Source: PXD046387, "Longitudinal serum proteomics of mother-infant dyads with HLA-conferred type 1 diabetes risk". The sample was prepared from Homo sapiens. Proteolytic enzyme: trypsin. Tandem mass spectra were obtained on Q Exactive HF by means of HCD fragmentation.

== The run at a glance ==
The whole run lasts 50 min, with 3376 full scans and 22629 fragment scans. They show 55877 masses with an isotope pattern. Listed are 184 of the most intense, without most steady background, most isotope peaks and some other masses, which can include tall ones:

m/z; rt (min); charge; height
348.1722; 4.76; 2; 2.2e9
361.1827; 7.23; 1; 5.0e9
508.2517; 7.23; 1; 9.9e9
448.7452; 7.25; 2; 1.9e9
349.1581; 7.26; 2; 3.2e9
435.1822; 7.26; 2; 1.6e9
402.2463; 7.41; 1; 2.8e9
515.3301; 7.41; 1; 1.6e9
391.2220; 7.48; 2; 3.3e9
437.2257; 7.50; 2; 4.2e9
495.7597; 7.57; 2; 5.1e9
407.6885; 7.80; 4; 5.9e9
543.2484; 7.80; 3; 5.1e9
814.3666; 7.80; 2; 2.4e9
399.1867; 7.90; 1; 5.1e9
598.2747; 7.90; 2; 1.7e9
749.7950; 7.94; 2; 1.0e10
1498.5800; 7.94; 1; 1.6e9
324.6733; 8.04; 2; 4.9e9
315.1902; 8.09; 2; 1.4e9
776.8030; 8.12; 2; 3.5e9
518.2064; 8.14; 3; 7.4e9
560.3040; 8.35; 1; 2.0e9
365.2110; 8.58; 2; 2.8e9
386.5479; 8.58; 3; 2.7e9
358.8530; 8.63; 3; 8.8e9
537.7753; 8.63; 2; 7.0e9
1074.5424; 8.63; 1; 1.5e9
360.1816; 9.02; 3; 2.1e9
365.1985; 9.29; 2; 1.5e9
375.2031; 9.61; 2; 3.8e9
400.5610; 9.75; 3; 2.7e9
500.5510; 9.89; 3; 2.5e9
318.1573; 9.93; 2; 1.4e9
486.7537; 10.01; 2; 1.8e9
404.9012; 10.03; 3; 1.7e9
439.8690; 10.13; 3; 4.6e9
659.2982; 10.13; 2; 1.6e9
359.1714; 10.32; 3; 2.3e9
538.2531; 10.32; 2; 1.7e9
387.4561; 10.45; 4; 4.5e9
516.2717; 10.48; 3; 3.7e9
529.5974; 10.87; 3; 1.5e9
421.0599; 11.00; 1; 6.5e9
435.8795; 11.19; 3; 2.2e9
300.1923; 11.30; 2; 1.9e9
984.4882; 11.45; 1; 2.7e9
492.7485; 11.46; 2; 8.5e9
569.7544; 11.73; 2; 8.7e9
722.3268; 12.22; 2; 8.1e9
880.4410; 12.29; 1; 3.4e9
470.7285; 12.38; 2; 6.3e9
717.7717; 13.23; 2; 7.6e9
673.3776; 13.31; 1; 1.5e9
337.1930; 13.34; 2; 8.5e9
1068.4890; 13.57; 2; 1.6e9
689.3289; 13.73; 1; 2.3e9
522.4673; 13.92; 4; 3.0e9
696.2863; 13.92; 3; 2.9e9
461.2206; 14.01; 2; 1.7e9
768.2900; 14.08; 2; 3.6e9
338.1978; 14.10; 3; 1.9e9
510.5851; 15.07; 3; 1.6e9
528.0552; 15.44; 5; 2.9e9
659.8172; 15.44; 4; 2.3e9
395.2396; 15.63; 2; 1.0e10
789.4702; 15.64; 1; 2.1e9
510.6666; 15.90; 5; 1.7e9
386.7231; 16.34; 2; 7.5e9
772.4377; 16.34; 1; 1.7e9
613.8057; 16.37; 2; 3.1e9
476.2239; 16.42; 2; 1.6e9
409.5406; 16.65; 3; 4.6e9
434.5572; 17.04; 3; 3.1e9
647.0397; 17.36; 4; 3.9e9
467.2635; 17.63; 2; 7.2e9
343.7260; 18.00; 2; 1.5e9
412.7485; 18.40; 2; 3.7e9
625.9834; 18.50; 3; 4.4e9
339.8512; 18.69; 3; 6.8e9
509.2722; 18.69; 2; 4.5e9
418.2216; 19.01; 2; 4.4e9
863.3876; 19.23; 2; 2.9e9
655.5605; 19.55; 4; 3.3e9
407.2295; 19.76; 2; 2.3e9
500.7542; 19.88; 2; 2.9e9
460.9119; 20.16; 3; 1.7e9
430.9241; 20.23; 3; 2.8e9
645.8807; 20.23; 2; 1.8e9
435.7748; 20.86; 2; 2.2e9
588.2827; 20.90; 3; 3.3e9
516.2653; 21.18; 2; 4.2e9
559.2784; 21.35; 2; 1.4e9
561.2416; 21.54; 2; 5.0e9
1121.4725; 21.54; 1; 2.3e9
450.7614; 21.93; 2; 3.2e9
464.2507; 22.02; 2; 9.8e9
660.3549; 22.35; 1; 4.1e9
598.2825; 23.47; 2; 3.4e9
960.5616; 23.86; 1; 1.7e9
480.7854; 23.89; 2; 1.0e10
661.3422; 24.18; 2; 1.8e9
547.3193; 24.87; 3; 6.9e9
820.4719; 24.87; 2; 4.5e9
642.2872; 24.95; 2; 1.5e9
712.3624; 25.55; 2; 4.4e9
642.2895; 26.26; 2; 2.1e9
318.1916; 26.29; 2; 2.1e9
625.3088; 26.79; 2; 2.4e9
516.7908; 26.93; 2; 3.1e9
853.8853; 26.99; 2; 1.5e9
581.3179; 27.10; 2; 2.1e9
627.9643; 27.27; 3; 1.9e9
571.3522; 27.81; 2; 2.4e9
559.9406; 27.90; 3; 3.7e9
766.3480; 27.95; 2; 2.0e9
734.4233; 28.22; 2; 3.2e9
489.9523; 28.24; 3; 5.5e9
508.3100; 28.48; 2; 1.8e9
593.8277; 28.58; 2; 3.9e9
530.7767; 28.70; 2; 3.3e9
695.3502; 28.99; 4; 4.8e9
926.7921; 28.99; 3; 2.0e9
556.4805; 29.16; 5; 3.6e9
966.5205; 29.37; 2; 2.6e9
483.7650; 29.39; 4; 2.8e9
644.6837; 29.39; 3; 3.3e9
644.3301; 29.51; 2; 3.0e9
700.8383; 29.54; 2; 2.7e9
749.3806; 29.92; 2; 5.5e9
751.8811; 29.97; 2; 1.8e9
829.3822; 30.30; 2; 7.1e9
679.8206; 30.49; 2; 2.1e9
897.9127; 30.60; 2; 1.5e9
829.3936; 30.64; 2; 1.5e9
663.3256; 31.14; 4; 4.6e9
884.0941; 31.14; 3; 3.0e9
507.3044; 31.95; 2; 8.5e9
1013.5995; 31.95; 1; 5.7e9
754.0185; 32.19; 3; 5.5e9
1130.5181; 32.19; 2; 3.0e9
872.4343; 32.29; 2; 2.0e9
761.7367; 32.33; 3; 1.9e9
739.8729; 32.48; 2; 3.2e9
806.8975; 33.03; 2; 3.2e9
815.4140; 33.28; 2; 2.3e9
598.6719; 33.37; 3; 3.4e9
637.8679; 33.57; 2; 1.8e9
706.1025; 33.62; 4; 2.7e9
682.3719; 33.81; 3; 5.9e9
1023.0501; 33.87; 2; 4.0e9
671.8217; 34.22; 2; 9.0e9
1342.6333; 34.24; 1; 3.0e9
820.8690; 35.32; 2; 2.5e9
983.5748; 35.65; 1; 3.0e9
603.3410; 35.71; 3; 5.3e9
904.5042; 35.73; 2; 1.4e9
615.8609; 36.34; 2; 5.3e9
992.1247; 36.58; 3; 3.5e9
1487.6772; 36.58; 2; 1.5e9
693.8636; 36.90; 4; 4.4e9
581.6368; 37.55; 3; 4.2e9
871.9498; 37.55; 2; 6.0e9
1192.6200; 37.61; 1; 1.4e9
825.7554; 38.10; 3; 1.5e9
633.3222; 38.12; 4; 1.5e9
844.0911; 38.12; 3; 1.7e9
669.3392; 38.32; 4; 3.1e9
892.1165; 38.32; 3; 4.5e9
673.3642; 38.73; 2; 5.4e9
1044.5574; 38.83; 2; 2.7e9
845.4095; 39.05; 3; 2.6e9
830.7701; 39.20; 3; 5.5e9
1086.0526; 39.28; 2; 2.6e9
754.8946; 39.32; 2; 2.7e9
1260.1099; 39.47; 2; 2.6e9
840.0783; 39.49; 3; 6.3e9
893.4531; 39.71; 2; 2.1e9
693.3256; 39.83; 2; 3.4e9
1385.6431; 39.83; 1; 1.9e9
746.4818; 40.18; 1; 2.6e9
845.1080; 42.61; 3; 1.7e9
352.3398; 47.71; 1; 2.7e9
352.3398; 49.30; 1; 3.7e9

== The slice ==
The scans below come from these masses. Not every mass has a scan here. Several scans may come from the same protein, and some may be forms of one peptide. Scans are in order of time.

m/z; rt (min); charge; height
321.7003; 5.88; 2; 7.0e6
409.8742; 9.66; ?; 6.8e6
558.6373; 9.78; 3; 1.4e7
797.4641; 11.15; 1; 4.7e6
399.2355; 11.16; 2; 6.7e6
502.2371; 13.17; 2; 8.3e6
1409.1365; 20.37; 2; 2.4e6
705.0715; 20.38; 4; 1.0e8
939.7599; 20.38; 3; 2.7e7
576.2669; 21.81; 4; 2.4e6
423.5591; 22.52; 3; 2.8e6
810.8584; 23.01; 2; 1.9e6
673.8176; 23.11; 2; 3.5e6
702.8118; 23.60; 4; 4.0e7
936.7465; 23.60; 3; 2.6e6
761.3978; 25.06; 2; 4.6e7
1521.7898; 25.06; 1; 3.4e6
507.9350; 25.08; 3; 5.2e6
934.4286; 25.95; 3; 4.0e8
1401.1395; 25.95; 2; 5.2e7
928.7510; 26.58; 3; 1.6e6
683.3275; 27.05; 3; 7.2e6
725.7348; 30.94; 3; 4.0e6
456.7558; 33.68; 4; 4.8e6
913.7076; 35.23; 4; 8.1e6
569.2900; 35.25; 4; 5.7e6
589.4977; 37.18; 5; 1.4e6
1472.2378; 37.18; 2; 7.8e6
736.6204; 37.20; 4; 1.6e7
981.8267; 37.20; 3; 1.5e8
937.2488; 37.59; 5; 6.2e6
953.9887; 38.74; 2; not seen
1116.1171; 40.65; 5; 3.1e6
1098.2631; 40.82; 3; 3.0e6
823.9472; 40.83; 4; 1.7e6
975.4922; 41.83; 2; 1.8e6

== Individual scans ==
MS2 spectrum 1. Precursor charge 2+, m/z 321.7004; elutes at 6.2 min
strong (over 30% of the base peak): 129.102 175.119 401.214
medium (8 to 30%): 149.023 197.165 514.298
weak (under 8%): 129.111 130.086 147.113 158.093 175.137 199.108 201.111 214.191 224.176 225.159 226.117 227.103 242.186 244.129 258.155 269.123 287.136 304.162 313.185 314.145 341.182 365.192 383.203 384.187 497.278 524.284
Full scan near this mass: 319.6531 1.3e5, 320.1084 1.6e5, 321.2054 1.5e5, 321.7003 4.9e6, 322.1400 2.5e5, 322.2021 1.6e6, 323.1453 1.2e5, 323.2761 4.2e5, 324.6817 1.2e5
Sequence: KPAGAAK (0.25)
What each peak is: 129.102 -> y1-H2O, 130.086 -> y1-NH3, 147.113 -> y1, 313.185 -> p-NH3(2+), 497.278 -> y6-NH3, 514.298 -> y6

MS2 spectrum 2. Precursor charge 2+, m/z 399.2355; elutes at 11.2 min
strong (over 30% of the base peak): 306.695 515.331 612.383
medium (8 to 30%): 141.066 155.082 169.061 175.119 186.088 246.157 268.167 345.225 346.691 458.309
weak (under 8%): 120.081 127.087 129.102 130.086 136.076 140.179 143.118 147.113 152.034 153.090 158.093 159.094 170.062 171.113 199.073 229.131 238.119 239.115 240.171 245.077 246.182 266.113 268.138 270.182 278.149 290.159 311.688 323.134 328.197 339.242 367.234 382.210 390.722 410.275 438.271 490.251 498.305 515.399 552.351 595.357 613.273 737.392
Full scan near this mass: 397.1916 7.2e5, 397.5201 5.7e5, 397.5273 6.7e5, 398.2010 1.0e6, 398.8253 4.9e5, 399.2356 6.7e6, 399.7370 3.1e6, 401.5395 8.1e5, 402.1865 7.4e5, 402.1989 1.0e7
Sequence: ANPGLVAR (0.99)
What each peak is: 127.087 -> int PG-CO, 143.118 -> int GL-CO, 155.082 -> int PG, 158.093 -> a2, 169.061 -> b2-NH3, 170.062 -> b2-NH3+i, 171.113 -> int GL, 175.119 -> y1, 186.088 -> b2, 229.131 -> y2-NH3, 246.157 -> y2, 266.113 -> b3-NH3, 268.167 -> int PGL, 270.182 -> int GLV, 306.695 -> y6(2+), 323.134 -> b4-NH3, 328.197 -> y3-NH3, 345.225 -> y3, 367.234 -> int PGLV, 382.210 -> int NPGL, 390.722 -> p-NH3(2+), 438.271 -> int PGLVA, 458.309 -> y4, 498.305 -> y5-NH3, 515.331 -> y5, 595.357 -> y6-NH3, 612.383 -> y6

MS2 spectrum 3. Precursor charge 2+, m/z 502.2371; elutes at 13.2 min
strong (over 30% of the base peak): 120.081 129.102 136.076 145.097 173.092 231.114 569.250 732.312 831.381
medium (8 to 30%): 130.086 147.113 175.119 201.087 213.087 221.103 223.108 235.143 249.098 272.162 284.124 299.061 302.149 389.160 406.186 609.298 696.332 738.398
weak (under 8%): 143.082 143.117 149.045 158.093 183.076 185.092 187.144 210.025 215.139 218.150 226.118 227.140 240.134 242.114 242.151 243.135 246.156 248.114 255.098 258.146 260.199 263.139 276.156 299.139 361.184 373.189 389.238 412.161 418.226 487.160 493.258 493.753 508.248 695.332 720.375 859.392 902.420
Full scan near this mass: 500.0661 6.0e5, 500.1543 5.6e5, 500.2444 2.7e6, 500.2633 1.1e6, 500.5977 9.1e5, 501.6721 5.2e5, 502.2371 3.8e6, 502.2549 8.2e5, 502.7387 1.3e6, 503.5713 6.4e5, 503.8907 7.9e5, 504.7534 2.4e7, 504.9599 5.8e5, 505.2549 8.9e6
Sequence: TAVYYC[+57.0215]AR (0.99)
What each peak is: 136.076 -> immonium Y, 145.097 -> a2, 158.093 -> y1-NH3, 173.092 -> b2, 175.119 -> y1, 235.143 -> int VY-CO, 246.156 -> y2, 263.139 -> int VY, 272.162 -> b3, 389.160 -> y3-NH3, 406.186 -> y3, 569.250 -> y4, 732.312 -> y5, 831.381 -> y6, 902.420 -> y7

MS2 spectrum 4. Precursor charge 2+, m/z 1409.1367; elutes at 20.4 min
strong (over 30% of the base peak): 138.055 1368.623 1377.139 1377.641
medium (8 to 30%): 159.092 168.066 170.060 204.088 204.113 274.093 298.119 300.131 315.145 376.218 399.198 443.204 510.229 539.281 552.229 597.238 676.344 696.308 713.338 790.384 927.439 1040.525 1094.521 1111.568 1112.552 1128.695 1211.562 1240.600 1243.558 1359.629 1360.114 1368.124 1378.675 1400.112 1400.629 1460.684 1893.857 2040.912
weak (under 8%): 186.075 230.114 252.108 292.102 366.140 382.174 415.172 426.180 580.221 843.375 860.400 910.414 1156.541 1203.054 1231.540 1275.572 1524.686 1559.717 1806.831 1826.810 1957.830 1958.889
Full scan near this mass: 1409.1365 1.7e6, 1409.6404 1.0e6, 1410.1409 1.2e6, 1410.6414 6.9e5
Sequence: WQQGNVFSC[+57.0215]SVM[+15.9949]HEALHNHYTQK (0.99)
What each peak is: 159.092 -> immonium W, 230.114 -> int TQ, 252.108 -> int HN, 298.119 -> b2-NH3, 300.131 -> int QGN, 315.145 -> b2, 376.218 -> y3, 399.198 -> int QGNV, 415.172 -> int NHY, 426.180 -> b3-NH3, 443.204 -> b3, 539.281 -> y4, 552.229 -> int HNHY, 597.238 -> b5-NH3, 676.344 -> y5, 696.308 -> b6-NH3, 713.338 -> b6, 790.384 -> y6, 843.375 -> b7-NH3, 860.400 -> b7, 910.414 -> y7-NH3, 927.439 -> y7, 1040.525 -> y8, 1094.521 -> y9-NH3, 1111.568 -> y9, 1240.600 -> y10, 1243.558 -> y21-NH3(2+), 1275.572 -> b11-H2O, 1359.629 -> y11-H2O, 1377.139 -> p-CH4SO(2+), 1377.641 -> y11, 1400.112 -> p-H2O(2+), 1400.629 -> p-NH3(2+), 1524.686 -> y12, 1806.831 -> y15-CH4SO, 1893.857 -> y16-CH4SO, 1957.830 -> y16

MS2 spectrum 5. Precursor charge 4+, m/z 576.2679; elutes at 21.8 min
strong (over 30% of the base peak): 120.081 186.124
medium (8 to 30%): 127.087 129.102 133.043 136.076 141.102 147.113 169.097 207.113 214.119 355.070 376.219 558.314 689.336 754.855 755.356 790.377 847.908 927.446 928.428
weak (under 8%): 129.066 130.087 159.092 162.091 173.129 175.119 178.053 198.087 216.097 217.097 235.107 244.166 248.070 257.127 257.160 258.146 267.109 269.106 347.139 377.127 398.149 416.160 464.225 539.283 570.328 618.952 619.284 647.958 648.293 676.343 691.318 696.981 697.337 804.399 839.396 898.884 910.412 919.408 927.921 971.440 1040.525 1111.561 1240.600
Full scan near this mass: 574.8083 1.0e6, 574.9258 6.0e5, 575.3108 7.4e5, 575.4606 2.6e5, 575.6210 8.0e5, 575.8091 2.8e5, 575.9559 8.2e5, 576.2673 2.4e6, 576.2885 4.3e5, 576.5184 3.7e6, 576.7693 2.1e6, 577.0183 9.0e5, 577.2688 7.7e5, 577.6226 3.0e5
Compared with scan 4, the neutral mass is about 515.22 Da lighter. The peaks in common include scan 4's y3, y4, y5, y6, y7, y8, y9 and y10.
Sequence: NVFSC[+57.0215]SVMHEALHNHYTQK (0.99)
What each peak is: 120.081 -> immonium F, 129.102 -> y1-H2O, 130.087 -> y1-NH3, 133.043 -> immonium C(cam), 136.076 -> immonium Y, 147.113 -> y1, 186.124 -> a2, 207.113 -> int FS-CO, 214.119 -> b2, 217.097 -> int FS-H2O, 235.107 -> int FS, 248.070 -> int SC[+57.0215], 257.160 -> y2-H2O, 258.146 -> y2-NH3, 267.109 -> int HE, 269.106 -> int MH, 347.139 -> int C[+57.0215]SV, 376.219 -> y3, 398.149 -> int MHE, 464.225 -> y7(2+), 539.283 -> y4, 618.952 -> y15(3+), 619.284 -> y15(3+)+i, 647.958 -> y16(3+), 648.293 -> y16(3+)+i, 676.343 -> y5, 689.336 -> y11(2+), 696.981 -> y17(3+), 754.855 -> y12(2+), 755.356 -> y12(2+)+i, 790.377 -> y6, 804.399 -> y13(2+), 839.396 -> y14-NH3(2+), 847.908 -> y14(2+), 910.412 -> y7-NH3, 919.408 -> y15-NH3(2+), 927.446 -> y7, 927.921 -> y15(2+), 928.428 -> y15(2+)+i, 971.440 -> y16(2+), 1040.525 -> y8, 1111.561 -> y9, 1240.600 -> y10

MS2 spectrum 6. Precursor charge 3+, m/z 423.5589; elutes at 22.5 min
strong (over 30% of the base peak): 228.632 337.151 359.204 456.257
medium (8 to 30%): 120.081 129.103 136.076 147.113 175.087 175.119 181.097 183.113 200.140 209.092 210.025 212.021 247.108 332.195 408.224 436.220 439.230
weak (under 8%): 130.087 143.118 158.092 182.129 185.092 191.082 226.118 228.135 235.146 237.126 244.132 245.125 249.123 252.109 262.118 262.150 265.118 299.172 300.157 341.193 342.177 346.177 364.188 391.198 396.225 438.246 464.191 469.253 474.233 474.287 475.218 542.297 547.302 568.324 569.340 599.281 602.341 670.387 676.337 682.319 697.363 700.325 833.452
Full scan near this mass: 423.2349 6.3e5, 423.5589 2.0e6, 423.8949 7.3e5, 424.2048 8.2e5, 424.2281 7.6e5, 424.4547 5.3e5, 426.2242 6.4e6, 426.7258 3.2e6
Sequence: [-18.0106]-EPQVYTLPPSR (0.75)
What each peak is: 136.076 -> immonium Y, 158.092 -> y1-NH3, 175.119 -> y1, 181.097 -> a2, 185.092 -> int PS, 191.082 -> b2-H2O, 200.140 -> int QV-CO, 209.092 -> b2, 226.118 -> int PQ, 228.135 -> int QV, 228.632 -> y4(2+), 237.126 -> int YT-CO, 245.125 -> y2-NH3, 247.108 -> int YT-H2O, 262.150 -> y2, 265.118 -> int YT, 337.151 -> b3, 341.193 -> y3-H2O, 342.177 -> y3-NH3, 346.177 -> int VYT-H2O, 359.204 -> y3, 364.188 -> int VYT, 391.198 -> int QVY, 408.224 -> y7-H2O(2+), 436.220 -> b4, 438.246 -> y4-H2O, 439.230 -> y4-NH3, 456.257 -> y4, 569.340 -> y5, 599.281 -> b5, 670.387 -> y6, 682.319 -> b6-H2O, 700.325 -> b6, 833.452 -> y7

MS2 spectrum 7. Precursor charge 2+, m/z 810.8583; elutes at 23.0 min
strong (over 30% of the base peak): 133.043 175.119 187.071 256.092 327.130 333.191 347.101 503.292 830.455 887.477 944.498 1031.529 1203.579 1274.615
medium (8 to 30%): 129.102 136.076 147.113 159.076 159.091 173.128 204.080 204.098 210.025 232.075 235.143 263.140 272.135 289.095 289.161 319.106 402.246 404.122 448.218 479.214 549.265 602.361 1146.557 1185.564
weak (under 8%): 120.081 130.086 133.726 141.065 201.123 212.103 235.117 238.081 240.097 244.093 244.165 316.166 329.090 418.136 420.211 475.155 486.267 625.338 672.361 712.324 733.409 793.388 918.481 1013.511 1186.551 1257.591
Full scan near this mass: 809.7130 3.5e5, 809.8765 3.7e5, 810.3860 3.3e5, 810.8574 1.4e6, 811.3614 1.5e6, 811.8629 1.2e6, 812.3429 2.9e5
Sequence: DAC[+57.0215]AGDSGGPMVTLNR (0.99)
What each peak is: 133.043 -> immonium C(cam), 159.076 -> a2, 173.128 -> int VT-CO, 175.119 -> y1, 187.071 -> b2, 201.123 -> int VT, 204.080 -> int AC[+57.0215]-CO, 212.103 -> int GGP, 232.075 -> int AC[+57.0215], 244.093 -> int AGD, 272.135 -> y2-NH3, 289.095 -> int C[+57.0215]AG, 289.161 -> y2, 319.106 -> a3, 329.090 -> b3-H2O, 347.101 -> b3, 402.246 -> y3, 404.122 -> int C[+57.0215]AGD, 418.136 -> b4, 486.267 -> y4-NH3, 503.292 -> y4, 602.361 -> y5, 733.409 -> y6, 830.455 -> y7, 887.477 -> y8, 944.498 -> y9, 1013.511 -> y10-H2O, 1031.529 -> y10, 1146.557 -> y11, 1185.564 -> y12-H2O, 1186.551 -> y12-NH3, 1203.579 -> y12, 1257.591 -> y13-NH3, 1274.615 -> y13

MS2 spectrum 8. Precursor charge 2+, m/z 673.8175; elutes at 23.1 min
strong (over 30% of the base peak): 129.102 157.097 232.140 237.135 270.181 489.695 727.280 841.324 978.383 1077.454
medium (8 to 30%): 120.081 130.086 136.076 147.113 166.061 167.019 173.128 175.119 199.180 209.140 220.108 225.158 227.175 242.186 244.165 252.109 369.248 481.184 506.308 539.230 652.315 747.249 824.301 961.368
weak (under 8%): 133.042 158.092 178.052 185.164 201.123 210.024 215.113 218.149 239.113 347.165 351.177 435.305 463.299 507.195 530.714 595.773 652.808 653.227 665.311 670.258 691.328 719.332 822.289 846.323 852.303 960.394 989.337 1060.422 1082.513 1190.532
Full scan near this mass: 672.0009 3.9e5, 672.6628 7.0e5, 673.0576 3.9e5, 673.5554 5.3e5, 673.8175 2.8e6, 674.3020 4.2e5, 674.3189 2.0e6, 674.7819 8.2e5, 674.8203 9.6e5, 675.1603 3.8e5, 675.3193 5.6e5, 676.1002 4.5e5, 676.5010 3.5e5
Sequence: [+43.0058]-LIVHNGYC[+57.0215]DGR (0.90)
What each peak is: 129.102 -> a1, 133.042 -> immonium C(cam), 136.076 -> immonium Y, 157.097 -> b1, 158.092 -> y1-NH3, 175.119 -> y1, 209.140 -> int VH-CO, 215.113 -> y2-NH3, 232.140 -> y2, 237.135 -> int VH, 242.186 -> a2, 252.109 -> int HN, 270.181 -> b2, 347.165 -> y3, 351.177 -> int VHN, 369.248 -> b3, 481.184 -> y8-NH3(2+), 489.695 -> y8(2+), 506.308 -> b4, 507.195 -> y4, 530.714 -> y9-NH3(2+), 539.230 -> y9(2+), 595.773 -> y10(2+), 653.227 -> y5-NH3, 670.258 -> y5, 727.280 -> y6, 824.301 -> y7-NH3, 841.324 -> y7, 978.383 -> y8, 1060.422 -> y9-NH3, 1077.454 -> y9, 1190.532 -> y10

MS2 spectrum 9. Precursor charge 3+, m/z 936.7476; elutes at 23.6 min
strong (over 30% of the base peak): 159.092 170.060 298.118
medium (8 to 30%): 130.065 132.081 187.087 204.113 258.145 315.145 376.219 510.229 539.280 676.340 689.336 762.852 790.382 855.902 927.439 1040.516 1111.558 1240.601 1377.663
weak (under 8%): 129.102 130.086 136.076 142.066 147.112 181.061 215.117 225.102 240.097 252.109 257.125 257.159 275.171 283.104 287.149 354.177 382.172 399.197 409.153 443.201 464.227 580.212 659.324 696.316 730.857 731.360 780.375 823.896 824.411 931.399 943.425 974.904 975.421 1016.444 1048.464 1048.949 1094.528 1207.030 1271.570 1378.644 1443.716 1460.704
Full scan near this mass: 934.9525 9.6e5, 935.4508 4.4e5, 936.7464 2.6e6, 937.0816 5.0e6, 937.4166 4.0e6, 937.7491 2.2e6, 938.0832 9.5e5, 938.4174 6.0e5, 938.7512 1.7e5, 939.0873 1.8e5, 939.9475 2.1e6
Compared with scan 4, this peptide measures about 9.04 Da lighter. The peaks in common include that scan's y4, y5, y6, y7, y8, y9, y10 and y11.
Sequence: WQQGNVFSC[+47.9847]SVM[+15.9949]HEALHNHYTQK (0.90)
What each peak is: 129.102 -> y1-H2O, 130.086 -> y1-NH3, 136.076 -> immonium Y, 147.112 -> y1, 159.092 -> immonium W, 252.109 -> int HN, 257.125 -> int QQ, 257.159 -> y2-H2O, 258.145 -> y2-NH3, 275.171 -> y2, 287.149 -> a2, 298.118 -> b2-NH3, 315.145 -> b2, 376.219 -> y3, 399.197 -> int QGNV, 443.201 -> b3, 464.227 -> y7(2+), 539.280 -> y4, 676.340 -> y5, 689.336 -> y11(2+), 696.316 -> b6-NH3, 730.857 -> y12-CH4SO(2+), 731.360 -> y12-CH4SO(2+)+i, 762.852 -> y12(2+), 790.382 -> y6, 855.902 -> y14(2+), 927.439 -> y7, 931.399 -> y15(2+), 974.904 -> y16(2+), 1040.516 -> y8, 1094.528 -> y9-NH3, 1111.558 -> y9, 1240.601 -> y10, 1377.663 -> y11, 1460.704 -> y12-CH4SO

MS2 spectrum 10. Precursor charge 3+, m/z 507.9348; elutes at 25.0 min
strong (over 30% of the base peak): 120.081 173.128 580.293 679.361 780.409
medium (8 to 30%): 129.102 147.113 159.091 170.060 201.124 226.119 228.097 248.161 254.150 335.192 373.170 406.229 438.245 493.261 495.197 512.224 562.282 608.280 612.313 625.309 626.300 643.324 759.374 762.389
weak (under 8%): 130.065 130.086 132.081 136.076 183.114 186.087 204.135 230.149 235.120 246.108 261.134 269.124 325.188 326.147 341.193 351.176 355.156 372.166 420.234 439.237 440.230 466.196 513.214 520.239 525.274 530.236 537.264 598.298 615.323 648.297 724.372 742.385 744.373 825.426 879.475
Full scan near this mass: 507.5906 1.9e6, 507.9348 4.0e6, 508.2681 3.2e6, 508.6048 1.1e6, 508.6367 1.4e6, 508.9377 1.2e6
Sequence: WGQGTLVTVSSASTK (0.99)
What each peak is: 129.102 -> y1-H2O, 130.086 -> y1-NH3, 147.113 -> y1, 159.091 -> immonium W, 173.128 -> int VT-CO, 183.114 -> int VT-H2O, 186.087 -> int GQ, 201.124 -> int VT, 228.097 -> int SSA-H2O, 230.149 -> y2-H2O, 246.108 -> int SSA, 248.161 -> y2, 335.192 -> y3, 372.166 -> b3, 406.229 -> y4, 493.261 -> y5, 512.224 -> b5-H2O, 513.214 -> b5-NH3, 530.236 -> b5, 562.282 -> y6-H2O, 580.293 -> y6, 615.323 -> a6, 625.309 -> b6-H2O, 643.324 -> b6, 679.361 -> y7, 724.372 -> b7-H2O, 742.385 -> b7, 780.409 -> y8, 825.426 -> b8-H2O, 879.475 -> y9

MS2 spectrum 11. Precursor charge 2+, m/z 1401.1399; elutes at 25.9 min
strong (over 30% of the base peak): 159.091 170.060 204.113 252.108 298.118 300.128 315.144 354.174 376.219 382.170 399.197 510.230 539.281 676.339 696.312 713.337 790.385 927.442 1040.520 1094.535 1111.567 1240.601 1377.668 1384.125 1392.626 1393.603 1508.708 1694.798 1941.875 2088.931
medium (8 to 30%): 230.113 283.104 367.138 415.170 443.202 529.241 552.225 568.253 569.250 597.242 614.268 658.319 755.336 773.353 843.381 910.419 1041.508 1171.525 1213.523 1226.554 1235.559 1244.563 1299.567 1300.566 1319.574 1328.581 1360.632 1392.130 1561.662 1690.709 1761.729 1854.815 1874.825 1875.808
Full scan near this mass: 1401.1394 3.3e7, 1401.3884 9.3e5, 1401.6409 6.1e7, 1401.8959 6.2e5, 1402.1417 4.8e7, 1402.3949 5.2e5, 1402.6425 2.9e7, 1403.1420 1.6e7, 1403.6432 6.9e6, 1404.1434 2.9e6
Against scan 4, this peptide measures about 15.99 Da lighter. The peaks in common include scan 4's y4, y5, y6, y7, y8, y9, y10 and y11. Shifted by that mass: that scan's y12 to 1508.708, y16 to 1941.875.
Sequence: WQQGNVFSC[+57.0215]SVMHEALHNHYTQK (0.99)
What each peak is: 159.091 -> immonium W, 230.113 -> int TQ, 252.108 -> int HN, 298.118 -> b2-NH3, 300.128 -> int QGN, 315.144 -> b2, 376.219 -> y3, 399.197 -> int QGNV, 415.170 -> int NHY, 443.202 -> b3, 539.281 -> y4, 597.242 -> b5-NH3, 614.268 -> b5, 658.319 -> y5-H2O, 676.339 -> y5, 696.312 -> b6-NH3, 713.337 -> b6, 773.353 -> y6-NH3, 790.385 -> y6, 843.381 -> b7-NH3, 910.419 -> y7-NH3, 927.442 -> y7, 1040.520 -> y8, 1094.535 -> y9-NH3, 1111.567 -> y9, 1171.525 -> y20-NH3(2+), 1213.523 -> b20(2+), 1235.559 -> y21-NH3(2+), 1240.601 -> y10, 1299.567 -> y22-NH3(2+), 1319.574 -> b22-NH3(2+), 1360.632 -> y11-NH3, 1377.668 -> y11, 1392.130 -> p-H2O(2+), 1392.626 -> p-NH3(2+), 1508.708 -> y12, 1561.662 -> b13, 1690.709 -> b14, 1694.798 -> y14, 1761.729 -> b15, 1854.815 -> y15, 1874.825 -> b16, 1941.875 -> y16, 2088.931 -> y17

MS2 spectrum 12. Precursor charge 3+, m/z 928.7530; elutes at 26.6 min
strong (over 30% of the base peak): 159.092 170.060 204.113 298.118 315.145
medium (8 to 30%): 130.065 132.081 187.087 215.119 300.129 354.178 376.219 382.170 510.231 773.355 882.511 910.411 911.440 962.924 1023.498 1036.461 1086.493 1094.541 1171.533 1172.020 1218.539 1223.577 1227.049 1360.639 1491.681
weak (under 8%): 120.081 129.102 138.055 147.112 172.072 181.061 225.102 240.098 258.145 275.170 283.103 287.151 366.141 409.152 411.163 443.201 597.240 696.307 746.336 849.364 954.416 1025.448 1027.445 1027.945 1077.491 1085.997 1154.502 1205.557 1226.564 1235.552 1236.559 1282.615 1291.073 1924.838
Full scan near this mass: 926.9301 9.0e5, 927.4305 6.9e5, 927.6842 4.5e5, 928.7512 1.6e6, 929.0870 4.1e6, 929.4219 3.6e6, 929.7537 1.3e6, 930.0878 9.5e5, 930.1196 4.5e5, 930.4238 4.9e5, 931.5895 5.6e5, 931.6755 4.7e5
Compared with scan 11, the neutral mass is about 17.03 Da lighter. Recurring here: that scan's b2, b3 and y3. Moved by the same mass: that scan's y6 to 773.355, y7 to 910.411, y8 to 1023.498, y9 to 1094.541, y10 to 1223.577.
Sequence: WQQGNVFSC[+57.0215]SVMHEALHN[-17.0265]HYTQK (0.70)
What each peak is: 120.081 -> immonium F, 129.102 -> y1-H2O, 147.112 -> y1, 159.092 -> immonium W, 172.072 -> int GN, 258.145 -> y2-NH3, 275.170 -> y2, 287.151 -> a2, 298.118 -> b2-NH3, 300.129 -> int QGN, 315.145 -> b2, 376.219 -> y3, 443.201 -> b3, 597.240 -> b5-NH3, 696.307 -> b6-NH3, 746.336 -> y12(2+), 773.355 -> y6, 910.411 -> y7, 954.416 -> y16-NH3(2+), 962.924 -> y16(2+), 1023.498 -> y8, 1027.445 -> y17-H2O(2+), 1027.945 -> y17-NH3(2+), 1036.461 -> y17(2+), 1085.997 -> y18(2+), 1086.493 -> y18(2+)+i, 1094.541 -> y9, 1171.533 -> y20(2+), 1205.557 -> y10-H2O, 1223.577 -> y10, 1227.049 -> y21-NH3(2+), 1235.552 -> y21(2+), 1291.073 -> y22-NH3(2+), 1360.639 -> y11, 1491.681 -> y12, 1924.838 -> y16

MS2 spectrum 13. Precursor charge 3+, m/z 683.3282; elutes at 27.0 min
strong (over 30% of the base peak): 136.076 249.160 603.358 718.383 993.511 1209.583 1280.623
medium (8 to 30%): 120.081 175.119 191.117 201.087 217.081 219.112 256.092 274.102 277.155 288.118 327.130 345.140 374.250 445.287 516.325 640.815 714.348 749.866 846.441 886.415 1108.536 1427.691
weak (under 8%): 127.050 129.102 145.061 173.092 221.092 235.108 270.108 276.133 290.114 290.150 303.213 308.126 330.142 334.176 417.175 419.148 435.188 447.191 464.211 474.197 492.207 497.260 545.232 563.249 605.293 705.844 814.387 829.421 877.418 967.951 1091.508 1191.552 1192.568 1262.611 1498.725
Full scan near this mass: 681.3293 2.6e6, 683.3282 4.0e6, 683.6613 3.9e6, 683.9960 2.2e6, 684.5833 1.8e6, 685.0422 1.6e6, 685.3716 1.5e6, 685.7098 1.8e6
Sequence: unidentified

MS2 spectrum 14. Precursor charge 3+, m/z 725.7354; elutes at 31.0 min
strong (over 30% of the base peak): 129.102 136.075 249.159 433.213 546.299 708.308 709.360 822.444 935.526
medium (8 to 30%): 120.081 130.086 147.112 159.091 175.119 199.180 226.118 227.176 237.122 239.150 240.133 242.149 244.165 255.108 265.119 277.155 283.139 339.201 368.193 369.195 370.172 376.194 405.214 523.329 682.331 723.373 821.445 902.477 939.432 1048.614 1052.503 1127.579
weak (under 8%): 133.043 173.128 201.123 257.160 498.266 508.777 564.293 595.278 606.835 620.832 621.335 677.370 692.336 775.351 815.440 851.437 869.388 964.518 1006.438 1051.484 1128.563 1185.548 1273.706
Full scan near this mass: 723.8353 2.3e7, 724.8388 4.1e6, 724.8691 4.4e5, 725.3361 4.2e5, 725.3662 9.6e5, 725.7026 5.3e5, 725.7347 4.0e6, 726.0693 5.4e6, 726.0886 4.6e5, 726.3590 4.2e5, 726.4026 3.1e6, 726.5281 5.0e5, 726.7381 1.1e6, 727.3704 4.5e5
Sequence: YLQKPGQSPQLLIYLGSNR (0.99)
What each peak is: 136.075 -> immonium Y, 175.119 -> y1, 199.180 -> int LL-CO, 226.118 -> int PQ, 227.176 -> int LL, 242.149 -> int LQ, 249.159 -> a2, 257.160 -> int QK, 277.155 -> b2, 283.139 -> int PGQ, 339.201 -> int PQL, 370.172 -> int PGQS, 376.194 -> y3, 405.214 -> b3, 433.213 -> y4, 546.299 -> y5, 564.293 -> b10(2+), 595.278 -> int PGQSPQ, 620.832 -> b11(2+), 621.335 -> b11(2+)+i, 677.370 -> b12(2+), 692.336 -> y6-NH3, 709.360 -> y6, 815.440 -> b7, 822.444 -> y7, 902.477 -> b8, 935.526 -> y8, 1048.614 -> y9, 1127.579 -> b10, 1273.706 -> y11

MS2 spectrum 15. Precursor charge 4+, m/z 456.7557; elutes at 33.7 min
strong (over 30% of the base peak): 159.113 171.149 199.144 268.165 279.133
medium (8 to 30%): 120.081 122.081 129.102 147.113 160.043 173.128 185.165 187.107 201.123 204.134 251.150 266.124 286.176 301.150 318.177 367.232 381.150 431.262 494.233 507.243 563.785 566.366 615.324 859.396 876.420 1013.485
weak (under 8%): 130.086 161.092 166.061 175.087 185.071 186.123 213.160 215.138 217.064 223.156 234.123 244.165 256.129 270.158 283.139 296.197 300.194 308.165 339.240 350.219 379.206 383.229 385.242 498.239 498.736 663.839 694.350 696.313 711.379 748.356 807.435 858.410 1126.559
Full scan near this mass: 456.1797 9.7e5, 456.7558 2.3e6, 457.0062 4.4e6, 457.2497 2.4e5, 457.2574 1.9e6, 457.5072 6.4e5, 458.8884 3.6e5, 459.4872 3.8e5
Sequence: VVSVLTVLHQDW[+15.9949]LNGK (0.75)
What each peak is: 129.102 -> y1-H2O, 130.086 -> y1-NH3, 147.113 -> y1, 171.149 -> a2, 173.128 -> int TV-CO, 185.165 -> int VL-CO, 186.123 -> y2-H2O, 187.107 -> y2-NH3, 199.144 -> b2, 201.123 -> int TV, 204.134 -> y2, 213.160 -> int VL, 215.138 -> int LT, 223.156 -> int LH-CO, 251.150 -> int LH, 266.124 -> int HQ, 268.165 -> b3-H2O, 286.176 -> b3, 300.194 -> int SVL, 301.150 -> y3-NH3, 318.177 -> y3, 350.219 -> int VLH, 367.232 -> b4-H2O, 379.206 -> int LHQ, 381.150 -> int HQD, 385.242 -> b4, 431.262 -> y4, 494.233 -> int LHQD, 498.239 -> y8-H2O(2+), 498.736 -> y8-H2O(2+)+i, 507.243 -> y8(2+), 563.785 -> y9(2+), 663.839 -> y11(2+), 711.379 -> y12-H2O(2+), 748.356 -> y6, 858.410 -> y7-H2O, 859.396 -> y7-NH3, 876.420 -> y7, 1013.485 -> y8, 1126.559 -> y9

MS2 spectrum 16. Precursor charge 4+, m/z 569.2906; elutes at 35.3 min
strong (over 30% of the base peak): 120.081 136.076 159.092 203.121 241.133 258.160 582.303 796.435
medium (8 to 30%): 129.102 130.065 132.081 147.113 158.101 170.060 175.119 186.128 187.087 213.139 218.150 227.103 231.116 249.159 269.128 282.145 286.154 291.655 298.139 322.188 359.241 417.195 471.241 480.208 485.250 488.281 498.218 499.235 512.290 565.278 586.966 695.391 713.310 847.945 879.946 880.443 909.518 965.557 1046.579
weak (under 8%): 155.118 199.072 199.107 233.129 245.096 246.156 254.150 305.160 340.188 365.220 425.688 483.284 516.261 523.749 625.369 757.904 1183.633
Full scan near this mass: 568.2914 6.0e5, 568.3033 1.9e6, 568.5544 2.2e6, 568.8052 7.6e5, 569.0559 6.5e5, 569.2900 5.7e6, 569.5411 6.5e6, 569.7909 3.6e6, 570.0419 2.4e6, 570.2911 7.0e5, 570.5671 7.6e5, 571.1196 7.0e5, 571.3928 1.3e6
Sequence: WVMVPM[+15.9949]MSLHHLTIPYFR (0.90); WVMVPMM[+15.9949]SLHHLTIPYFR (0.10)
What each peak is, assuming the first: 120.081 -> immonium F, 136.076 -> immonium Y, 159.092 -> immonium W, 175.119 -> y1, 203.121 -> int VM-CO, 231.116 -> int VM, 245.096 -> int PM[+15.9949], 258.160 -> a2, 286.154 -> b2, 291.655 -> y4(2+), 305.160 -> y2-NH3, 322.188 -> y2, 417.195 -> b3, 485.250 -> y3, 516.261 -> b4, 565.278 -> y4-NH3, 582.303 -> y4, 586.966 -> y14(3+), 695.391 -> y5, 713.310 -> int PM[+15.9949]MSLH, 757.904 -> y12(2+), 796.435 -> y6, 847.945 -> y14-CH4SO(2+), 879.946 -> y14(2+), 880.443 -> y14(2+)+i, 909.518 -> y7, 1046.579 -> y8, 1183.633 -> y9

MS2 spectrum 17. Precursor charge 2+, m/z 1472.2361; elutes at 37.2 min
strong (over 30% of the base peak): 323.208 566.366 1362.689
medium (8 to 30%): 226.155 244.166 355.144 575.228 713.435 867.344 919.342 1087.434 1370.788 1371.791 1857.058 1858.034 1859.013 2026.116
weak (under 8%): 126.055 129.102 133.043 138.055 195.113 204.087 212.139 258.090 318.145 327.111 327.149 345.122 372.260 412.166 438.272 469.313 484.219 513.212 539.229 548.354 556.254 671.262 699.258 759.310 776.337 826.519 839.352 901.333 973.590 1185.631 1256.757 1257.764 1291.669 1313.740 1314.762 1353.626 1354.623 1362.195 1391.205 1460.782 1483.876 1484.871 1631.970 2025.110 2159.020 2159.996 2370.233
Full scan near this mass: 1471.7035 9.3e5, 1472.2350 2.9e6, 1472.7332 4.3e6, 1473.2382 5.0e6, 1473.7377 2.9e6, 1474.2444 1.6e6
Sequence: YGPPC[+57.0215]PSC[+57.0215]PAPEFLGGPSVFLFPPKPK (0.99)
What each peak is: 129.102 -> y1-H2O, 133.043 -> immonium C(cam), 226.155 -> y2-H2O, 244.166 -> y2, 318.145 -> b3, 323.208 -> int PPK, 327.111 -> int C[+57.0215]PS-H2O, 345.122 -> int C[+57.0215]PS, 355.144 -> int PPC[+57.0215], 372.260 -> y3, 412.166 -> int GPPC[+57.0215], 469.313 -> y4, 513.212 -> int PSC[+57.0215]PA, 539.229 -> int PPC[+57.0215]PS, 566.366 -> y5, 575.228 -> b5, 699.258 -> int PPC[+57.0215]PSC[+57.0215], 713.435 -> y6, 759.310 -> b7, 826.519 -> y7, 901.333 -> b8-H2O, 919.342 -> b8, 973.590 -> y8, 1087.434 -> b10, 1256.757 -> y11, 1257.764 -> y11+i, 1362.195 -> y25(2+), 1370.788 -> y13, 1371.791 -> y13+i, 1483.876 -> y14, 1484.871 -> y14+i, 2025.110 -> y19

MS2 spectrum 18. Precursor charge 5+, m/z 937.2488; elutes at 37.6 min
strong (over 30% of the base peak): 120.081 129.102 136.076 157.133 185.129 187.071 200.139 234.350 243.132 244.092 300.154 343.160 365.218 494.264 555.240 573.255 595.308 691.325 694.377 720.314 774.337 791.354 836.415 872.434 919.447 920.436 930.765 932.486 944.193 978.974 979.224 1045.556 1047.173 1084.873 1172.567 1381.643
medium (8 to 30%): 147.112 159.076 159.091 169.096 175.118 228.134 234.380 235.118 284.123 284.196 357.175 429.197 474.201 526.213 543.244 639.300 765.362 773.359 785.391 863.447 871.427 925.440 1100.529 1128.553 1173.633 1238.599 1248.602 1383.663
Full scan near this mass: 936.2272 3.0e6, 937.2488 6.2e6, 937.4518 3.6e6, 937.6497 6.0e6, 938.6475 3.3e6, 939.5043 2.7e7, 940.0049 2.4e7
Sequence: DALENIDPATQMMILN[+0.9840]C[+57.0215]IYFKGSWVNKFPVEMTHNHNFR (0.25); DALENIDPATQMMILNC[+57.0215]IYFKGSWVNKFPVEMTHNHNFR at M+1 (0.20); DALENIDPATQ[+0.9840]MMILNC[+57.0215]IYFKGSWVNKFPVEMTHNHNFR (0.10); DALENIDPATQMMILNC[+57.0215]IYFKGSWVN[+0.9840]KFPVEMTHNHNFR (0.10)
What each peak is, assuming the first: 120.081 -> immonium F, 136.076 -> immonium Y, 159.076 -> a2, 159.091 -> immonium W, 175.118 -> y1, 187.071 -> b2, 284.123 -> int DPA, 300.154 -> b3, 343.160 -> int NID, 357.175 -> int LEN, 429.197 -> b4, 526.213 -> b5-NH3, 543.244 -> b5, 639.300 -> b6-NH3, 691.325 -> y11(2+), 925.440 -> y7, 1047.173 -> y25(3+), 1084.873 -> y26(3+), 1100.529 -> y18(2+), 1128.553 -> y27(3+), 1248.602 -> y30(3+), 1381.643 -> y11

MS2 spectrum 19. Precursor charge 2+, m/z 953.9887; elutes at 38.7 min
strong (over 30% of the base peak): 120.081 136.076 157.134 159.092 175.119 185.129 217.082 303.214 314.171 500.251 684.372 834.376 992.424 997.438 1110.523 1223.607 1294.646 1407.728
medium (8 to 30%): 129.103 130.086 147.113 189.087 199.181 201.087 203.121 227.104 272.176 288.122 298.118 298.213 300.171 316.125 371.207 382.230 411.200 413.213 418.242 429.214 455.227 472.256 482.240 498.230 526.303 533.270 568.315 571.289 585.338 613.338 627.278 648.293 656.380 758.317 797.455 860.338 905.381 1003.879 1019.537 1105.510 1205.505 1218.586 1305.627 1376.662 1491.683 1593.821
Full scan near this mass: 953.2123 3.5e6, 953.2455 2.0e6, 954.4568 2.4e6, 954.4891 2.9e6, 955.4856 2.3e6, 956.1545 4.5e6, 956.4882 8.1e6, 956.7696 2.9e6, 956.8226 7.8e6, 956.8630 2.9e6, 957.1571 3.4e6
Sequence: ALEWLALIYWDDDKR (0.99)
What each peak is: 136.076 -> immonium Y, 157.134 -> a2, 159.092 -> immonium W, 175.119 -> y1, 185.129 -> b2, 272.176 -> int WL-CO, 298.213 -> int LAL, 300.171 -> int WL, 303.214 -> y2, 314.171 -> b3, 371.207 -> int WLA, 411.200 -> int LEW-H2O, 418.242 -> y3, 429.214 -> int LEW, 472.256 -> a4, 482.240 -> b4-H2O, 500.251 -> b4, 533.270 -> y4, 585.338 -> a5, 613.338 -> b5, 648.293 -> y5, 656.380 -> a6, 684.372 -> b6, 797.455 -> b7, 834.376 -> y6, 997.438 -> y7, 1110.523 -> y8, 1223.607 -> y9, 1294.646 -> y10, 1407.728 -> y11, 1593.821 -> y12

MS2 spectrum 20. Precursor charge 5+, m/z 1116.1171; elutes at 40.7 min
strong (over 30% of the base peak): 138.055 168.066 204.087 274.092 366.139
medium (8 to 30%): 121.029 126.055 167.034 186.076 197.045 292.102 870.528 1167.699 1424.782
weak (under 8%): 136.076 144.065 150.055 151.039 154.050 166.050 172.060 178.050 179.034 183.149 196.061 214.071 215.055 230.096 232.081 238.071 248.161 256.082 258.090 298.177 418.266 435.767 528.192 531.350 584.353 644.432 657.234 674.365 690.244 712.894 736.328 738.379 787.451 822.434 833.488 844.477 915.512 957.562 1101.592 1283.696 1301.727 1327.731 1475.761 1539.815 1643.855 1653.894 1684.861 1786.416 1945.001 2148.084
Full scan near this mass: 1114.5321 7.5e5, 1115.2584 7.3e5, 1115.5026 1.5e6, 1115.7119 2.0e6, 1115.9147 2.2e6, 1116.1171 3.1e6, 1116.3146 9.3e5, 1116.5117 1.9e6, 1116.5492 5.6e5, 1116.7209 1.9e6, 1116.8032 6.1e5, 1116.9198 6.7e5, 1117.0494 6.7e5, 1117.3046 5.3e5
Sequence: unidentified

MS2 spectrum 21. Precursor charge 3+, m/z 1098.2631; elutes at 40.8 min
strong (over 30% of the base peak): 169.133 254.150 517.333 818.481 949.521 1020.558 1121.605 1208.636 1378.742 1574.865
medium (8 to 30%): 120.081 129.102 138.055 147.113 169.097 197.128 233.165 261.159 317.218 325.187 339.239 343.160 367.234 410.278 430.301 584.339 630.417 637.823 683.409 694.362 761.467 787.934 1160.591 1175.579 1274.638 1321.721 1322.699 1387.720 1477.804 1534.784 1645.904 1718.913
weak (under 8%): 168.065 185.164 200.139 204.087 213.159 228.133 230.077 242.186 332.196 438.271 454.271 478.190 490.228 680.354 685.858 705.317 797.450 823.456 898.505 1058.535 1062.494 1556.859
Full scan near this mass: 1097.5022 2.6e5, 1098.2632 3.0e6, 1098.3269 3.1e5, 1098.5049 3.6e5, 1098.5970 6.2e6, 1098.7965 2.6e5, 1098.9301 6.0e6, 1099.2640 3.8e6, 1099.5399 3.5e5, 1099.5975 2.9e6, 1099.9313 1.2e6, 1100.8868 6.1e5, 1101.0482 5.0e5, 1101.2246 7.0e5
Sequence: VLKDQVNTFDNIFIAPVGISTAMGMISLGLK (0.99)
What each peak is: 120.081 -> immonium F, 129.102 -> y1-H2O, 147.113 -> y1, 169.097 -> int AP, 169.133 -> int PV-CO, 185.164 -> a2, 197.128 -> int PV, 200.139 -> int QV-CO, 213.159 -> b2, 228.133 -> int QV, 230.077 -> int DN, 233.165 -> int IF-CO, 242.186 -> y2-H2O, 254.150 -> int PVG, 261.159 -> int IF, 317.218 -> y3, 325.187 -> int APVG, 332.196 -> int FIA, 343.160 -> int DQV, 367.234 -> int PVGI, 430.301 -> y4, 438.271 -> b4-H2O, 478.190 -> int NTFD, 490.228 -> int FDNI, 517.333 -> y5, 584.339 -> b5, 630.417 -> y6, 637.823 -> b11(2+), 683.409 -> b6, 694.362 -> b12(2+), 787.934 -> y16(2+), 797.450 -> b7, 818.481 -> y8, 823.456 -> y17(2+), 898.505 -> b8, 949.521 -> y9, 1020.558 -> y10, 1121.605 -> y11, 1160.591 -> b10, 1208.636 -> y12, 1274.638 -> b11, 1321.721 -> y13, 1378.742 -> y14, 1387.720 -> b12, 1477.804 -> y15, 1534.784 -> b13, 1556.859 -> y16-H2O, 1574.865 -> y16, 1645.904 -> y17, 1718.913 -> b15

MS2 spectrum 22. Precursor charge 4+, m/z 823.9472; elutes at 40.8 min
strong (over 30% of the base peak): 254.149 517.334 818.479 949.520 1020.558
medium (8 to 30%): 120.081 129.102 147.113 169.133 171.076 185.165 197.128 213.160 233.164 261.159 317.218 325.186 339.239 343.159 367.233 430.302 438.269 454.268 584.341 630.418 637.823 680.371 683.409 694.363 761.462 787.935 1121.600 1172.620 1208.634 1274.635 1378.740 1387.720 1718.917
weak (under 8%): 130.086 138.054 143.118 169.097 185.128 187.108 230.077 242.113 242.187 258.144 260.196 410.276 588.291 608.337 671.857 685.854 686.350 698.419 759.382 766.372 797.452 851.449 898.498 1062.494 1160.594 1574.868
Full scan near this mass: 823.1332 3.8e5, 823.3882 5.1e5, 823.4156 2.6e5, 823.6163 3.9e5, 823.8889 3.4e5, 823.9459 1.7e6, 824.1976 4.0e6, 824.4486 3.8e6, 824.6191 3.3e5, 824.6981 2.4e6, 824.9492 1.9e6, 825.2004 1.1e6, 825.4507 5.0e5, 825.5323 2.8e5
Same neutral mass as scan 21, in a different charge state and at about the same time. Recurring here: that scan's y8, y9, y10, y11, y12, y14, y16 and y16(2+).
Sequence: VLKDQVNTFDNIFIAPVGISTAMGMISLGLK (0.99)
What each peak is: 120.081 -> immonium F, 129.102 -> y1-H2O, 130.086 -> y1-NH3, 147.113 -> y1, 169.097 -> int AP, 169.133 -> int PV-CO, 185.128 -> int IA, 185.165 -> a2, 197.128 -> int PV, 213.160 -> b2, 230.077 -> int DN, 233.164 -> int IF-CO, 242.187 -> y2-H2O, 254.149 -> int PVG, 258.144 -> int GIS, 260.196 -> y2, 261.159 -> int IF, 317.218 -> y3, 325.186 -> int APVG, 343.159 -> int DQV, 367.233 -> int PVGI, 430.302 -> y4, 438.269 -> b4-H2O, 454.268 -> int PVGIS, 517.334 -> y5, 584.341 -> b5, 630.418 -> y6, 637.823 -> b11(2+), 683.409 -> b6, 685.854 -> b12-NH3(2+), 686.350 -> b12-NH3(2+)+i, 694.363 -> b12(2+), 759.382 -> b13-NH3(2+), 761.462 -> y7, 787.935 -> y16(2+), 797.452 -> b7, 818.479 -> y8, 851.449 -> b15-NH3(2+), 898.498 -> b8, 949.520 -> y9, 1020.558 -> y10, 1121.600 -> y11, 1160.594 -> b10, 1172.620 -> b22(2+), 1208.634 -> y12, 1274.635 -> b11, 1378.740 -> y14, 1387.720 -> b12, 1574.868 -> y16, 1718.917 -> b15

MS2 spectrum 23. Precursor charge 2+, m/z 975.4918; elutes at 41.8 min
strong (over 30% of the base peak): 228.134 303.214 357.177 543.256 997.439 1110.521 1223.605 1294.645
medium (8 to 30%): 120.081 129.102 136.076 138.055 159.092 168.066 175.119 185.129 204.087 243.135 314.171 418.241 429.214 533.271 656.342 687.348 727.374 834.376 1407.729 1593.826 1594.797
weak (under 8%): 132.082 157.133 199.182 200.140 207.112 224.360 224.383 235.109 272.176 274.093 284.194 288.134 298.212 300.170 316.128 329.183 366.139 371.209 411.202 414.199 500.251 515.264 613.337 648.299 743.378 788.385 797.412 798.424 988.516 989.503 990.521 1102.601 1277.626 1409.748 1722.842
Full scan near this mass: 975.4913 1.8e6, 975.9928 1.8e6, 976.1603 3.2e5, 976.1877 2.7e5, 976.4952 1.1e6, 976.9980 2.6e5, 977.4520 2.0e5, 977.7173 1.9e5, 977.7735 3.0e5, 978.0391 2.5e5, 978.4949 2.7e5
Relative to scan 19, the neutral mass is about 43.01 Da heavier. Recurring here: scan 19's y4, y5, y6, y7, y8, y9, y10 and y11. Shifted by that mass: that scan's b2 to 228.134, b3 to 357.177, b4 to 543.256, b5 to 656.342, b6 to 727.374.
Sequence: [+43.0058]-ALEWLALIYWDDDKR (0.90)
What each peak is: 136.076 -> immonium Y, 157.133 -> int LA-CO, 159.092 -> immonium W, 175.119 -> y1, 185.129 -> int LA, 200.140 -> a2, 228.134 -> b2, 243.135 -> int LE, 272.176 -> int WL-CO, 288.134 -> int EW-CO, 298.212 -> int LAL, 300.170 -> int WL, 303.214 -> y2, 316.128 -> int EW, 329.183 -> a3, 357.177 -> b3, 371.209 -> int WLA, 411.202 -> int LEW-H2O, 418.241 -> y3, 429.214 -> int LEW, 500.251 -> int EWLA, 515.264 -> a4, 533.271 -> y4, 543.256 -> b4, 648.299 -> y5, 656.342 -> b5, 727.374 -> b6, 797.412 -> y12(2+), 834.376 -> y6, 997.439 -> y7, 1110.521 -> y8, 1223.605 -> y9, 1277.626 -> y10-NH3, 1294.645 -> y10, 1407.729 -> y11, 1722.842 -> y13

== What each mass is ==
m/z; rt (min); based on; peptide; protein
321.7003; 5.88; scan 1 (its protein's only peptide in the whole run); KPAGAAK (only a guess); H1-4 (or a close relative), if the peptide is right (rests on one peptide)
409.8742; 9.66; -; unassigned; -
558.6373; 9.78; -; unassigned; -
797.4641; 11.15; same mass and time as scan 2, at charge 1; ANPGLVAR; LBP
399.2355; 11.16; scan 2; ANPGLVAR; LBP
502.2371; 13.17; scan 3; TAVYYC[+57.0215]AR; Immunoglobulin gamma-1 heavy chain (P0DOX5) (or a close relative)
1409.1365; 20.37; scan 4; WQQGNVFSC[+57.0215]SVM[+15.9949]HEALHNHYTQK; Immunoglobulin gamma-1 heavy chain (P0DOX5) (or a close relative)
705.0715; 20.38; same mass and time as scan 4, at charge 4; WQQGNVFSC[+57.0215]SVM[+15.9949]HEALHNHYTQK; Immunoglobulin gamma-1 heavy chain (P0DOX5) (or a close relative)
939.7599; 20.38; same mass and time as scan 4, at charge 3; WQQGNVFSC[+57.0215]SVM[+15.9949]HEALHNHYTQK; Immunoglobulin gamma-1 heavy chain (P0DOX5) (or a close relative)
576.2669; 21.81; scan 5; NVFSC[+57.0215]SVMHEALHNHYTQK; Immunoglobulin gamma-1 heavy chain (P0DOX5) (or a close relative)
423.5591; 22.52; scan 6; [-18.0106]-EPQVYTLPPSR (uncertain); Immunoglobulin gamma-1 heavy chain (P0DOX5) (or a close relative), if the peptide is right
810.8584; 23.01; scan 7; DAC[+57.0215]AGDSGGPMVTLNR; MASP1
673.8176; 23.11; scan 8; [+43.0058]-LIVHNGYC[+57.0215]DGR; RBP4
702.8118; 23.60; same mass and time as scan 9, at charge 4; WQQGNVFSC[+47.9847]SVM[+15.9949]HEALHNHYTQK; Immunoglobulin gamma-1 heavy chain (P0DOX5) (or a close relative)
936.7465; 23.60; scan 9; WQQGNVFSC[+47.9847]SVM[+15.9949]HEALHNHYTQK; Immunoglobulin gamma-1 heavy chain (P0DOX5) (or a close relative)
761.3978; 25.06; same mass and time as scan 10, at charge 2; WGQGTLVTVSSASTK; Immunoglobulin gamma-1 heavy chain (P0DOX5)
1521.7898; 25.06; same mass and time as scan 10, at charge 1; WGQGTLVTVSSASTK; Immunoglobulin gamma-1 heavy chain (P0DOX5)
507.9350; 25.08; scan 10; WGQGTLVTVSSASTK; Immunoglobulin gamma-1 heavy chain (P0DOX5)
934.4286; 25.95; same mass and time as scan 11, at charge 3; WQQGNVFSC[+57.0215]SVMHEALHNHYTQK; Immunoglobulin gamma-1 heavy chain (P0DOX5) (or a close relative)
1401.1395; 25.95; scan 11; WQQGNVFSC[+57.0215]SVMHEALHNHYTQK; Immunoglobulin gamma-1 heavy chain (P0DOX5) (or a close relative)
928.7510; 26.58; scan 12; WQQGNVFSC[+57.0215]SVMHEALHN[-17.0265]HYTQK (uncertain); Immunoglobulin gamma-1 heavy chain (P0DOX5) (or a close relative), if the peptide is right
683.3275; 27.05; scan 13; unassigned; -
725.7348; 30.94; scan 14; YLQKPGQSPQLLIYLGSNR; IGKV2D-28
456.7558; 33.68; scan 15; VVSVLTVLHQDW[+15.9949]LNGK (uncertain); Immunoglobulin gamma-1 heavy chain (P0DOX5) (or a close relative), if the peptide is right
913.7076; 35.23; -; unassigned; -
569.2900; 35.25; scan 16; WVMVPM[+15.9949]MSLHHLTIPYFR (site uncertain); SERPINA3
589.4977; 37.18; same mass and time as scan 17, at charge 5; YGPPC[+57.0215]PSC[+57.0215]PAPEFLGGPSVFLFPPKPK; IGHG4
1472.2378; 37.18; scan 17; YGPPC[+57.0215]PSC[+57.0215]PAPEFLGGPSVFLFPPKPK; IGHG4
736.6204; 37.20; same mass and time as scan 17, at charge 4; YGPPC[+57.0215]PSC[+57.0215]PAPEFLGGPSVFLFPPKPK; IGHG4
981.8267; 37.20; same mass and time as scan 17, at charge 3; YGPPC[+57.0215]PSC[+57.0215]PAPEFLGGPSVFLFPPKPK; IGHG4
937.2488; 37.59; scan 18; DALENIDPATQMMILN[+0.9840]C[+57.0215]IYFKGSWVNKFPVEMTHNHNFR (only a guess); SERPIND1, if the peptide is right
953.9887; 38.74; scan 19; ALEWLALIYWDDDKR; IGHV2-5
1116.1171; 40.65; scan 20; unassigned; -
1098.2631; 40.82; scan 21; VLKDQVNTFDNIFIAPVGISTAMGMISLGLK; SERPIND1
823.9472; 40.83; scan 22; VLKDQVNTFDNIFIAPVGISTAMGMISLGLK; SERPIND1
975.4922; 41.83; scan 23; [+43.0058]-ALEWLALIYWDDDKR; IGHV2-5

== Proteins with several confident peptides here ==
- Scans 3, 4, 5, 9, 10 and 11: 4 peptides of Immunoglobulin gamma-1 heavy chain (P0DOX5). These scans cover residues 91-98, 109-123 and 419-441 of its 449 residues. 3 of the peptides could also come from a close relative. Scans 6, 12 and 15 may belong here too.